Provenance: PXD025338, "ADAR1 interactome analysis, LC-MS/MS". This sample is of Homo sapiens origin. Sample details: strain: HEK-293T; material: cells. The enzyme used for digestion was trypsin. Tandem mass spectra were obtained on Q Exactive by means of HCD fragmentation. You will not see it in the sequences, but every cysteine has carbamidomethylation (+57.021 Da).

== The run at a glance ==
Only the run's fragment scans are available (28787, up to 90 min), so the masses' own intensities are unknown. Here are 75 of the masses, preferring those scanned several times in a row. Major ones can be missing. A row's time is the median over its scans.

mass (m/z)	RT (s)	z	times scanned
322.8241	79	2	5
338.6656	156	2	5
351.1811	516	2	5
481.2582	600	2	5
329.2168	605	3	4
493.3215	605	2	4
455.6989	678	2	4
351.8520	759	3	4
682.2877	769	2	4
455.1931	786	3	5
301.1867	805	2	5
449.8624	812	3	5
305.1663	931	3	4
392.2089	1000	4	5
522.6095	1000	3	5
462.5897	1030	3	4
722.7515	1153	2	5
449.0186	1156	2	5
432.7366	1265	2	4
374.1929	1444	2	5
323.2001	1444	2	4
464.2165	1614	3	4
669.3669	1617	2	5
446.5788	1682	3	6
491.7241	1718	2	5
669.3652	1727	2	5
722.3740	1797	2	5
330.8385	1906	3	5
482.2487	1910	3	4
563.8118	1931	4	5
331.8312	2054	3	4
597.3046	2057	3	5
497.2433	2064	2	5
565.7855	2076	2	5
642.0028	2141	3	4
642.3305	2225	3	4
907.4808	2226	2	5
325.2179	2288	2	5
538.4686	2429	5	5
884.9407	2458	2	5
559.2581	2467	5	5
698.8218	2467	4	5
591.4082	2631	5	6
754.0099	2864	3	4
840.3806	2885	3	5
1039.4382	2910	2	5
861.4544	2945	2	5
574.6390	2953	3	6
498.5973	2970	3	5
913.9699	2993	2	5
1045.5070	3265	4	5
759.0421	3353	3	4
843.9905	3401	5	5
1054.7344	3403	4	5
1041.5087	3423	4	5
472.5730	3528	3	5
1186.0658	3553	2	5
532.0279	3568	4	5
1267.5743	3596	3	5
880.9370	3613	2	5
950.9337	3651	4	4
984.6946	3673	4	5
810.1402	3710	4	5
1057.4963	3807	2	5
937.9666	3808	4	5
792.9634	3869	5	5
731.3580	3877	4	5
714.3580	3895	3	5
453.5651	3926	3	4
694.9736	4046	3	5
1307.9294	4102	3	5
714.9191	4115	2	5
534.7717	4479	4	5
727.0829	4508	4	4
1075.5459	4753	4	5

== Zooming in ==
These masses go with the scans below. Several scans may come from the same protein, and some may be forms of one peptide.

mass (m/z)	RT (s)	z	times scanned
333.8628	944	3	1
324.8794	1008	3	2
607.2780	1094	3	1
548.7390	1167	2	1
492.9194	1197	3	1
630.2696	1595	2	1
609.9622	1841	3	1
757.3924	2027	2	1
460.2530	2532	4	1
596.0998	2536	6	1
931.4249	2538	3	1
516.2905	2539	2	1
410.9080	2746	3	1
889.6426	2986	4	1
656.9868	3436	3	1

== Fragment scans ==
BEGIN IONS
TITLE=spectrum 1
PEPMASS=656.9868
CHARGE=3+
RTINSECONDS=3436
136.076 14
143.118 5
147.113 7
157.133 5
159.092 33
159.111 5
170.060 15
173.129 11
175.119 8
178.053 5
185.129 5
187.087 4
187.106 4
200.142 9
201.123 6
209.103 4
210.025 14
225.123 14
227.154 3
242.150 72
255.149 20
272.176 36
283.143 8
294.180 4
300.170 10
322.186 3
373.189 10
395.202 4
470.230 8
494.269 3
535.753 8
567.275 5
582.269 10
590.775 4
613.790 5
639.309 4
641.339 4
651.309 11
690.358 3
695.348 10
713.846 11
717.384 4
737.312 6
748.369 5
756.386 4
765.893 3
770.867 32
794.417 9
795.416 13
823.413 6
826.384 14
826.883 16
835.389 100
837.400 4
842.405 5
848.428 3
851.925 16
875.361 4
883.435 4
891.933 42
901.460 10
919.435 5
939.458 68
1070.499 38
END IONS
Assigned peaks: 175.119: y1 +R, 395.202: y3 +YG, 494.269: y4 +V, 641.339: y5 +F, 795.416: y7 +GP, 613.790: y10 2+ +CRD, 713.846: y12 2+ +IS, 770.867: y13 2+ +N, 835.389: y14 2+ +E, 891.933: y15 2+ +L, 300.170: b2 +WL, 826.384: y14-H2O 2+, 826.883: y14-NH3 2+, 639.309: b5-NH3, 272.176: a2, 651.309: prec-NH3 3+, 173.129: int. IS-CO, 201.123: int. IS, 136.076: immonium Y, 159.092: immonium W
Candidate: WLENISCRDGPFVYGR, almost certain, 99%
From: Dimethyladenosine transferase 1, mitochondrial (TFB1M, Q8WVM0)

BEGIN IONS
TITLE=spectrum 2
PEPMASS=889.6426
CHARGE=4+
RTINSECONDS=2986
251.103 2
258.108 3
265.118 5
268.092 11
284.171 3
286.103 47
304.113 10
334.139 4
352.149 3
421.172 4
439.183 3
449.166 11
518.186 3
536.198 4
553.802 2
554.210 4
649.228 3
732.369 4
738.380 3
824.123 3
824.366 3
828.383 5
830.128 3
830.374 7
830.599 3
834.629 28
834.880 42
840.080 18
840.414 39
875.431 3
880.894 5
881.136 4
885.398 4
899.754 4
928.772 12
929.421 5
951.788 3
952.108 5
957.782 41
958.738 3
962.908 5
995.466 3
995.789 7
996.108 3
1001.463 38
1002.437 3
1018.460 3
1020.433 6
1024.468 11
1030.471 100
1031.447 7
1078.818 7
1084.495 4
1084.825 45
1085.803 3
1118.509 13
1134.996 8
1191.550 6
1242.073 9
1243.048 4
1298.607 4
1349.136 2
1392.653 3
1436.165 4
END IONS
Assigned peaks: 284.171: y2 +HK, 962.908: y15 2+, 1020.433: y16 2+ +D, 1134.996: y18 2+ +TK, 1191.550: y19 2+ +L, 1242.073: y20 2+ +T, 828.383: y20 3+, 1298.607: y21 2+ +L, 1349.136: y22 2+ +T, 899.754: y22 3+, 1392.653: y23 2+ +S, 928.772: y23 3+, 1436.165: y24 2+ +S, 957.782: y24 3+, 1001.463: y25 3+ +M, 1030.471: y26 3+ +S, 1084.825: y27 3+ +Y, 1118.509: y28 3+ +T, 304.113: b3 +DST, 554.210: b5 +YS, 880.894: b16 2+, 286.103: b3-H2O, 449.166: b4-H2O, 536.198: b5-H2O, 885.398: prec-NH3 4+, 251.103: int. YS, 265.118: int. TY, 334.139: int. STY-H2O, 352.149: int. STY, 439.183: int. STYS
Candidate: DSTYSMSSTLTLTKDEYERHNSYTCEATHK, almost certain, 99%

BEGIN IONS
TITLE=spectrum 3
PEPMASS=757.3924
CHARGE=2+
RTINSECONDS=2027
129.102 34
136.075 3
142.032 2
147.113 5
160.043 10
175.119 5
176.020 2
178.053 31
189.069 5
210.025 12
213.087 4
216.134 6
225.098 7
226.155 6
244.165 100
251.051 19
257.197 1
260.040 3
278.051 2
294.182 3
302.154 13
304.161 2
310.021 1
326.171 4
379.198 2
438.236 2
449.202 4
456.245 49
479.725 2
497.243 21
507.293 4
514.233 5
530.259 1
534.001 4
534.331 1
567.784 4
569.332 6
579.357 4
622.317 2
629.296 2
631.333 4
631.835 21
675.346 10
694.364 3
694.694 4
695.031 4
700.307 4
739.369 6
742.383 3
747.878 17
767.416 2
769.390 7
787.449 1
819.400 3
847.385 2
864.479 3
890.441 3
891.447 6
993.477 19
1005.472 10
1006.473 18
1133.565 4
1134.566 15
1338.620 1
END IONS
Assigned peaks: 175.119: y1 +R, 304.161: y2 +E, 819.400: y6, 890.441: y7 +A, 1005.472: y8 +D, 1133.565: y9 +K, 631.333: y10 2+ +K, 379.198: b3 +YSK, 507.293: b4 +K, 622.317: b5 +D, 675.346: b6-H2O, 136.075: immonium Y, 631.835: y10 2+ 13C, 891.447: y7 13C, 1006.473: y8 13C, 1134.566: y9 13C
Candidate: YSKKDACELIER picked at isotope +2, highly likely, 85%
From: Translation machinery-associated protein 16 (TMA16, Q96EY4)

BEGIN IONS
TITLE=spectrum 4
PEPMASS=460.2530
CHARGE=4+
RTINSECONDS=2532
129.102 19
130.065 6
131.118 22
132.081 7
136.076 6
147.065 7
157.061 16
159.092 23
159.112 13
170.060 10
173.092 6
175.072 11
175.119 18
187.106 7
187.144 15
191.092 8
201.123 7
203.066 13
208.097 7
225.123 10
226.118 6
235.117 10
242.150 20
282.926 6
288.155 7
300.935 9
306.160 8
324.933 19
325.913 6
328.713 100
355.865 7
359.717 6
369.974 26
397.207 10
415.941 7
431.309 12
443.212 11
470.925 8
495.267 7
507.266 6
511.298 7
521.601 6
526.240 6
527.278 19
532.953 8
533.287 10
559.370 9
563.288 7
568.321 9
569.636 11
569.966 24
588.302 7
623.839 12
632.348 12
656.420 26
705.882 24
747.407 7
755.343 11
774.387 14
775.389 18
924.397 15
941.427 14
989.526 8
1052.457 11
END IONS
Assigned peaks: 175.119: y1 +R, 431.309: y3 +KK, 559.370: y4 +Q, 656.420: y5 +P, 328.713: y5 2+, 511.298: y8 2+ +HLD, 568.321: y9 2+ +N, 632.348: y10 2+ +Q, 705.882: y11 2+ +F, 470.925: y11 3+, 532.953: y12 3+ +W, 242.150: b2 +LQ, 623.839: y10-NH3 2+, 225.123: b2-NH3, 159.092: immonium W, 533.287: y12 3+ 13C
Candidate: LQWFQNHLDPQKKR, almost certain, 99%
From: Translation machinery-associated protein 16 (TMA16, Q96EY4)

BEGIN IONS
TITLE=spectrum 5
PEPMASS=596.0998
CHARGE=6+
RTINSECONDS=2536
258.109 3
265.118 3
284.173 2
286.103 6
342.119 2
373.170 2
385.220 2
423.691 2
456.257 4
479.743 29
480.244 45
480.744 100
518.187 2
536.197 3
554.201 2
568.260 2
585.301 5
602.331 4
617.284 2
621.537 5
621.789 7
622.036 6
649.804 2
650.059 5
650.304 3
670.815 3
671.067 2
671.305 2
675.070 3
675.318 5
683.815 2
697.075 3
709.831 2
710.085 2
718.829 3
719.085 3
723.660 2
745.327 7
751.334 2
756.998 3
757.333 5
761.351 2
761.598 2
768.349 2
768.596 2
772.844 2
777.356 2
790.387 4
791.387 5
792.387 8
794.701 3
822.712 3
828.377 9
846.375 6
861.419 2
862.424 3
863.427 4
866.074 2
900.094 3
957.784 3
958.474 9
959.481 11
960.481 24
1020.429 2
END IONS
Relative to scan 2, this peptide measures about 16.01 Da heavier. Recurring here: scan 2's b5, y2, y16 2+, y20 3+ and y24 3+.
Assigned peaks: 284.173: y2 +HK, 385.220: y3 +T, 456.257: y4 +A, 585.301: y5 +E, 745.327: y6 +C, 373.170: y6 2+, 846.375: y7 +T, 423.691: y7 2+, 1020.429: y16 2+, 756.998: y18 3+ +TK, 794.701: y19 3+ +L, 828.377: y20 3+ +T, 866.074: y21 3+ +L, 957.784: y24 3+ +SST, 554.201: b5, 286.103: b3-H2O, 536.197: b5-H2O, 757.333: y18 3+ 13C
Candidate: DSTYSM[+15.9949]SSTLTLTKDEYERHNSYTCEATHK, highly likely, 90%

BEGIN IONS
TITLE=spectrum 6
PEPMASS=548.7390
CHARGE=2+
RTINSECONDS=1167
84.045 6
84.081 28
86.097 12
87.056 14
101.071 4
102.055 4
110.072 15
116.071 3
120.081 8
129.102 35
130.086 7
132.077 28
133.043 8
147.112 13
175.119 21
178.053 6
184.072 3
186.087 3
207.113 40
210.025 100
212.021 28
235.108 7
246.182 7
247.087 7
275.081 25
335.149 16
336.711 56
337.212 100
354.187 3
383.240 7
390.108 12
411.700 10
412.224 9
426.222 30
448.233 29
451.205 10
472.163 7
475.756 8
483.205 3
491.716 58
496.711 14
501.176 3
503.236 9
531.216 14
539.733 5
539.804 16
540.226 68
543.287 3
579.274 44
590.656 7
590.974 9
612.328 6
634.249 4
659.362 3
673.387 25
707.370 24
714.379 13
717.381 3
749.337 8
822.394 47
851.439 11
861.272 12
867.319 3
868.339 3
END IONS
Assigned peaks: 175.119: y1 +R, 335.149: y2 +C, 448.233: y3 +I, 579.274: y4 +M, 707.370: y5 +K, 354.187: y5 2+, 822.394: y6 +D, 411.700: y6 2+, 491.716: y7 2+ +C, 275.081: b2 +NC, 390.108: b3 +D, 483.205: y7-NH3 2+, 501.176: b4-NH3, 87.056: a1, 247.087: a2, 539.733: prec-H2O 2+, 540.226: prec-NH3 2+, 84.081: immonium K-NH3, 86.097: immonium L/I, 133.043: immonium C(cam)
Candidate: NCDKMICR, almost certain, 99%
From: Ubiquitin-ribosomal protein eL40 fusion protein (UBA52, P62987)

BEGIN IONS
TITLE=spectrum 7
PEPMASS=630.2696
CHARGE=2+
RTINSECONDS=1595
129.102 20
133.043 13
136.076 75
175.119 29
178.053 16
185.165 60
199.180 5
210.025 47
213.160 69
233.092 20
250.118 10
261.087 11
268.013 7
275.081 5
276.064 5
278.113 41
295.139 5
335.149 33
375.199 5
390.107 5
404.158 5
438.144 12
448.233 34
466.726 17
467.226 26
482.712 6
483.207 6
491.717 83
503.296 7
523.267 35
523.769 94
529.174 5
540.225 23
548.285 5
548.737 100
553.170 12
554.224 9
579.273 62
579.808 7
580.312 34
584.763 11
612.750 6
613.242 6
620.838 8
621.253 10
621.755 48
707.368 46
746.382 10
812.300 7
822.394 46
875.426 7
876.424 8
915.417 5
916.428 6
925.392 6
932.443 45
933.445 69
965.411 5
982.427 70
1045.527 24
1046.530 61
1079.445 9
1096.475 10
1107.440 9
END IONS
Compared with scan 6, the neutral mass is about 163.06 Da heavier. Recurring here: that scan's y1, y2, y3, y4, y5, y6 and y7 2+. Moved by the same mass: scan 6's b2 to 438.144 (b3 here), b3 to 553.170 (b4 here).
Assigned peaks: 175.119: y1 +R, 335.149: y2 +C, 448.233: y3 +I, 579.273: y4 +M, 707.368: y5 +K, 822.394: y6 +D, 982.427: y7 +C, 491.717: y7 2+, 1096.475: y8 +N, 548.737: y8 2+, 278.113: b2 +YN, 438.144: b3 +C, 553.170: b4 +D, 812.300: b6 +KM, 925.392: b7 +I, 482.712: y7-H2O 2+, 483.207: y7-NH3 2+, 1079.445: y8-NH3, 540.225: y8-NH3 2+, 261.087: b2-NH3, 250.118: a2, 621.755: prec-NH3 2+, 275.081: int. NC, 276.064: int. CD, 390.107: int. NCD, 404.158: int. CDK, 133.043: immonium C(cam), 136.076: immonium Y
Candidate: YNCDKMICR, almost certain, 99%
From: Ubiquitin-ribosomal protein eL40 fusion protein (UBA52, P62987)
Probable second peptide in the scan: VLIGENEKAER, 2+, precursor 629.34. Ions: 213.160: b2, 375.199: y3, 503.296: y4, 746.382: y6, 875.426: y7, 932.443: y8, 1045.527: y9

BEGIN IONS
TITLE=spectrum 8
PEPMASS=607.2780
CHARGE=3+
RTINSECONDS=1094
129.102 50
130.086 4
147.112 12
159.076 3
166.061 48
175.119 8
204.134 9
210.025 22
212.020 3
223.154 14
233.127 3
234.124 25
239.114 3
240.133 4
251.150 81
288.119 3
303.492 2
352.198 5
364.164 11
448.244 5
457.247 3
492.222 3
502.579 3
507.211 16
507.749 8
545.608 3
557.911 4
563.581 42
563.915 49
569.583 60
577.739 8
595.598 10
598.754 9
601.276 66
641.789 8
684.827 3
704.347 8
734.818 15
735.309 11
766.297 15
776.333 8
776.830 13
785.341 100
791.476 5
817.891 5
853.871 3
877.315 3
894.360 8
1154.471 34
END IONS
Assigned peaks: 147.112: y1 +K, 204.134: y2 +G, 364.164: y3 +C, 492.222: y4 +Q, 766.297: y6 +CN, 894.360: y7 +Q, 1154.471: y9 +PY, 577.739: y9 2+, 641.789: y10 2+ +K, 734.818: y12 2+ +GE, 785.341: y13 2+ +T, 853.871: y14 2+ +H, 569.583: y14 3+, 251.150: b2 +IH, 352.198: b3 +T, 129.102: y1-H2O, 130.086: y1-NH3, 776.333: y13-H2O 2+, 776.830: y13-NH3 2+, 223.154: a2, 601.276: prec-H2O 3+, 159.076: int. TG, 239.114: int. HT, 288.119: int. TGE
Candidate: IHTGEKPYQCNQCGK, almost certain, 99%
From: Zinc finger protein with KRAB and SCAN domains 8 (ZKSCAN8, Q15776) (or a close relative)

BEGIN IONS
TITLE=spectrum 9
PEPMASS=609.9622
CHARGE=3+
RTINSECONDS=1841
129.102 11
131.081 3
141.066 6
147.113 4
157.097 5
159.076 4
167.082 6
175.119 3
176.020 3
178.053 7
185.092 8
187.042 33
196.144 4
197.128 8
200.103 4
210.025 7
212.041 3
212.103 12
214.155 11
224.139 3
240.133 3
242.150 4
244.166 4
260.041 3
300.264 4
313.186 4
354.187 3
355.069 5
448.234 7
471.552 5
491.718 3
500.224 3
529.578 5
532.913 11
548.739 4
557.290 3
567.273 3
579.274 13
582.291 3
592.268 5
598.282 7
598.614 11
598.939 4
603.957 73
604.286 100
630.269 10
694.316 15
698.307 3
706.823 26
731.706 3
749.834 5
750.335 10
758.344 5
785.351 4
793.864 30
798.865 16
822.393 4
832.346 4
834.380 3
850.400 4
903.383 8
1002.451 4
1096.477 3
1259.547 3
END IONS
Relative to scan 7, the neutral mass is about 568.34 Da heavier. The peaks in common include scan 7's y1, y3, y4, y6, y7 2+, y8 and y8 2+.
Assigned peaks: 175.119: y1 +R, 448.234: y3 +IC, 579.274: y4 +M, 354.187: y5 2+ +K, 822.393: y6 +D, 491.718: y7 2+ +C, 1096.477: y8 +N, 548.739: y8 2+, 1259.547: y9 +Y, 630.269: y9 2+, 694.316: y10 2+ +K, 758.344: y11 2+ +Q, 793.864: y12 2+ +A, 529.578: y12 3+, 850.400: y13 2+ +L, 567.273: y13 3+, 242.150: b2 +QL, 313.186: b3 +A, 749.834: y11-NH3 2+, 785.351: y12-NH3 2+, 224.139: b2-H2O, 214.155: a2, 603.957: prec-H2O 3+, 604.286: prec-NH3 3+, 200.103: int. AQ
Candidate: QLAQKYNCDKMICR, almost certain, 99%
From: Ubiquitin-ribosomal protein eL40 fusion protein (UBA52, P62987)

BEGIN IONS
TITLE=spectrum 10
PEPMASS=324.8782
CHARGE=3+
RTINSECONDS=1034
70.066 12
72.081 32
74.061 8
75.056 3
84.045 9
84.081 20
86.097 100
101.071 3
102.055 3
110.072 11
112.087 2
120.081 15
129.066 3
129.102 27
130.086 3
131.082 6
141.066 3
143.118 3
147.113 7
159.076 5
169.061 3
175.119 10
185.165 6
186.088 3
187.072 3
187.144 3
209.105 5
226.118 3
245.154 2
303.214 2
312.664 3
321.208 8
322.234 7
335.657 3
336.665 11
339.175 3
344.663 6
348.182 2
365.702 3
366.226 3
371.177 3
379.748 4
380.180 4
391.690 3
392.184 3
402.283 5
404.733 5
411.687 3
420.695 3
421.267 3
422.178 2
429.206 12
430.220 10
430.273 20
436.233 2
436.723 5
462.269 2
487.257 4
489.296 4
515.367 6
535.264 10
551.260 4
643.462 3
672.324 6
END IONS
Assigned peaks: 147.113: y1 +K, 74.061: y1 2+, 303.214: y2 +R, 402.283: y3 +V, 515.367: y4 +I, 643.462: y5 +K, 322.234: y5 2+, 379.748: y6 2+ +D, 430.273: y7 2+ +T, 129.102: y1-H2O, 130.086: y1-NH3, 421.267: y7-H2O 2+, 187.144: a2, 72.081: immonium V, 84.081: immonium K-NH3, 86.097: immonium L/I, 112.087: immonium R-NH3
Candidate: LTDKIVRK, almost certain, 99%
From: Dimethyladenosine transferase 1, mitochondrial (TFB1M, Q8WVM0)

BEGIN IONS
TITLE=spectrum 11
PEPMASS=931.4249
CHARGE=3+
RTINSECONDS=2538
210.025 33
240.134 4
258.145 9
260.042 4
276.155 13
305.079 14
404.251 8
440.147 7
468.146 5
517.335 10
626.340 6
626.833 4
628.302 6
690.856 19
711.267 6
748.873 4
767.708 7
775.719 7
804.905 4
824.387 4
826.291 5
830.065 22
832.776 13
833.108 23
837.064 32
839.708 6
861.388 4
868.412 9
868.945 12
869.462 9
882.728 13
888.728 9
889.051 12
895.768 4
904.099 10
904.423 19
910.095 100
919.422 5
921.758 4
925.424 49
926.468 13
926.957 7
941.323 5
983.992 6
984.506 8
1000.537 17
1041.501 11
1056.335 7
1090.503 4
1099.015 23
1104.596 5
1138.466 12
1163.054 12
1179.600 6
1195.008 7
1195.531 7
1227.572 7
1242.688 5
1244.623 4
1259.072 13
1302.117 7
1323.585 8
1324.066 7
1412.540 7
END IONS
Assigned peaks: none
Candidate: no peptide assigned

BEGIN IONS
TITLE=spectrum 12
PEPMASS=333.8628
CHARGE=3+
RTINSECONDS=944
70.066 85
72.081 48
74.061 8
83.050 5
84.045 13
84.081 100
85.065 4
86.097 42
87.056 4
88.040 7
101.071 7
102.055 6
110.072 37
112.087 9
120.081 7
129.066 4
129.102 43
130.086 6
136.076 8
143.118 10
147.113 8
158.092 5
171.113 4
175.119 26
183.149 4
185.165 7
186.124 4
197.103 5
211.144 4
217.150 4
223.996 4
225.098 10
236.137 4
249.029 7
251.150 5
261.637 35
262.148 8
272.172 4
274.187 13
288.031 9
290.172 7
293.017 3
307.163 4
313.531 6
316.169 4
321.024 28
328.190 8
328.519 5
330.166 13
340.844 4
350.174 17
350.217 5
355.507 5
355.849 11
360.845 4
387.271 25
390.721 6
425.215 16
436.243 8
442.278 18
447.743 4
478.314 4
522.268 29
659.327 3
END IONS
Assigned peaks: 175.119: y1 +R, 262.148: y2 +S, 425.215: y3 +Y, 522.268: y4 +P, 261.637: y4 2+, 659.327: y5 +H, 330.166: y5 2+, 436.243: y7 2+ +VI, 478.314: b4, 158.092: y1-NH3, 211.144: b2-NH3, 328.190: prec-NH3 3+, 251.150: int. IH, 350.217: int. VIH, 70.066: immonium P, 72.081: immonium V, 84.081: immonium K-NH3, 86.097: immonium L/I, 110.072: immonium H, 112.087: immonium R-NH3, 136.076: immonium Y
Candidate: KVIHPYSR, almost certain, 99%
From: Translation machinery-associated protein 16 (TMA16, Q96EY4)

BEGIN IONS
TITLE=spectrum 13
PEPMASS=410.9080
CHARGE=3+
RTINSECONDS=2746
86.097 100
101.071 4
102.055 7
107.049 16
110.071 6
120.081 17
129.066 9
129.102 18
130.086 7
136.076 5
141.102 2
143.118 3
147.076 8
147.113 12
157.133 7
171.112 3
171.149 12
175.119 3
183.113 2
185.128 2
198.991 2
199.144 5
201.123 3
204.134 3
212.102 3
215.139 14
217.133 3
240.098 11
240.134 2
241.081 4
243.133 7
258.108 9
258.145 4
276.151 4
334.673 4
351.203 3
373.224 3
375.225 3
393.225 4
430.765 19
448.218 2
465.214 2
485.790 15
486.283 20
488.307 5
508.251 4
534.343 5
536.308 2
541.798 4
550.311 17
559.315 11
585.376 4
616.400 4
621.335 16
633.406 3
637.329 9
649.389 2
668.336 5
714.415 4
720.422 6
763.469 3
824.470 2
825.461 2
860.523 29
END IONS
Assigned peaks: 147.113: y1 +K, 276.151: y2 +E, 375.225: y3 +V, 488.307: y4 +L, 616.400: y5 +K, 763.469: y6 +F, 860.523: y7 +P, 430.765: y7 2+, 559.315: y9 2+ +EQ, 243.133: b2 +IE, 129.102: y1-H2O, 130.086: y1-NH3, 258.145: y2-H2O, 485.790: y8-H2O 2+, 486.283: y8-NH3 2+, 550.311: y9-H2O 2+, 215.139: a2, 240.098: int. EQ-H2O, 258.108: int. EQ, 373.224: int. PFK, 585.376: int. PFKLV, 714.415: int. PFKLVE, 86.097: immonium L/I, 101.071: immonium Q, 102.055: immonium E, 120.081: immonium F
Candidate: IEQPFKLVEK, almost certain, 99%
From: Dimethyladenosine transferase 1, mitochondrial (TFB1M, Q8WVM0)

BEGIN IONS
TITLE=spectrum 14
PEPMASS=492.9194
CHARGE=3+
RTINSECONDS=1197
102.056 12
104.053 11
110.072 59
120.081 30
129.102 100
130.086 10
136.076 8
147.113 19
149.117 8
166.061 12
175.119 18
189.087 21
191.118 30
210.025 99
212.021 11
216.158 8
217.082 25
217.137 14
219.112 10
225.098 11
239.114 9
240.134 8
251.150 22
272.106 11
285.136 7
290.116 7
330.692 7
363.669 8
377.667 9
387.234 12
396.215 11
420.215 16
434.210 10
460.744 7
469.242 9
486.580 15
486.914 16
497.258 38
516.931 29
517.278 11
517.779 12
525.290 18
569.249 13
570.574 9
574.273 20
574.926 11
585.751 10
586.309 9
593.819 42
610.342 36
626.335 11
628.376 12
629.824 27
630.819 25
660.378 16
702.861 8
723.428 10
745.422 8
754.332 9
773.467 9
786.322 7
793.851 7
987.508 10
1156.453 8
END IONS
Assigned peaks: 175.119: y1 +R, 497.258: y4 +GHQ, 610.342: y5 +I, 723.428: y6 +L, 517.779: y9 2+ +SSH, 586.309: y10 2+ +H, 629.824: y11 2+ +S, 420.215: y11 3+, 469.242: y12 3+ +F, 219.112: b2 +AF, 754.332: b7, 377.667: b7 2+, 434.210: b8 2+ +L, 191.118: a2, 486.914: prec-H2O 3+, 110.072: immonium H, 120.081: immonium F
Candidate: AFSHSSHLIGHQR, almost certain, 99%
From: Zinc finger protein with KRAB and SCAN domains 8 (ZKSCAN8, Q15776)

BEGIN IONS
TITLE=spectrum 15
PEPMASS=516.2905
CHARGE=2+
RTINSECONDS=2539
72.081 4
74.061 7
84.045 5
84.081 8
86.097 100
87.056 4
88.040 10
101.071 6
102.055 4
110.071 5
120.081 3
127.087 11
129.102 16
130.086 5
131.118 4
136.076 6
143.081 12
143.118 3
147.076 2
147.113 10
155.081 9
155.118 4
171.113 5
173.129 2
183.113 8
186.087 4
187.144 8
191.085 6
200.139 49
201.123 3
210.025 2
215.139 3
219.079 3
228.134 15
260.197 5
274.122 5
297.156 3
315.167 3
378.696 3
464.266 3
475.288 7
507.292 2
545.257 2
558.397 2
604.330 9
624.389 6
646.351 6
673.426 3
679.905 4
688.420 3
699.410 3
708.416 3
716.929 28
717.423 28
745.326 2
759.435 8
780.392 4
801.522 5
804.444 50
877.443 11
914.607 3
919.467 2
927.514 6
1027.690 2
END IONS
Assigned peaks: 147.113: y1 +K, 260.197: y2 +I, 475.288: y4 +SQ, 604.330: y5 +E, 804.444: y7 +SL, 228.134: b2 +NL, 315.167: b3 +S, 129.102: y1-H2O, 130.086: y1-NH3, 297.156: b3-H2O, 87.056: a1, 200.139: a2, 173.129: int. LS-CO, 183.113: int. LS-H2O, 201.123: int. LS, 84.045: immonium E-H2O, 84.081: immonium K-NH3, 86.097: immonium L/I, 101.071: immonium Q, 102.055: immonium E
Candidate: NLSLESQIK, almost certain, 99%
From: ORC ubiquitin ligase 1 (OBI1, Q5W0B1)

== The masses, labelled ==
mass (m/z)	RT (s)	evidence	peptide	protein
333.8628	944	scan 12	KVIHPYSR	TMA16
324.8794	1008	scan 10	LTDKIVRK	TFB1M
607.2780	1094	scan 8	IHTGEKPYQCNQCGK	ZKSCAN8 (or a close relative)
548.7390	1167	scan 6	NCDKMICR	UBA52
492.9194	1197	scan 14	AFSHSSHLIGHQR	ZKSCAN8
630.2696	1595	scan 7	YNCDKMICR	UBA52
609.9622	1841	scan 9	QLAQKYNCDKMICR	UBA52
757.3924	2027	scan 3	YSKKDACELIER picked at isotope +2	TMA16
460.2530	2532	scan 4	LQWFQNHLDPQKKR	TMA16
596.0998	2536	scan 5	DSTYSM[+15.9949]SSTLTLTKDEYERHNSYTCEATHK	-
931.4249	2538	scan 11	unknown	-
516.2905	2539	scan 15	NLSLESQIK	OBI1
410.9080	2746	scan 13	IEQPFKLVEK	TFB1M
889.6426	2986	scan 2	DSTYSMSSTLTLTKDEYERHNSYTCEATHK	-
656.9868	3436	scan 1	WLENISCRDGPFVYGR	TFB1M

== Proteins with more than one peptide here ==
- Scans 1, 10 and 13: 3 peptides of Dimethyladenosine transferase 1, mitochondrial (TFB1M, Q8WVM0). These scans cover residues 43-50, 154-169 and 238-247 of its 346 residues.
- Scans 3, 4 and 12: 3 peptides of Translation machinery-associated protein 16 (TMA16, Q96EY4). These scans cover residues 15-22 and 55-80 of its 203 residues.
- Scans 6, 7 and 9: 3 peptides of Ubiquitin-ribosomal protein eL40 fusion protein (UBA52, P62987). These scans cover residues 84-97 of its 128 residues.
- Scans 8 and 14: 2 peptides of Zinc finger protein with KRAB and SCAN domains 8 (ZKSCAN8, Q15776). These scans cover residues 399-413 and 442-454 of its 578 residues. 1 of the peptides could also come from a close relative.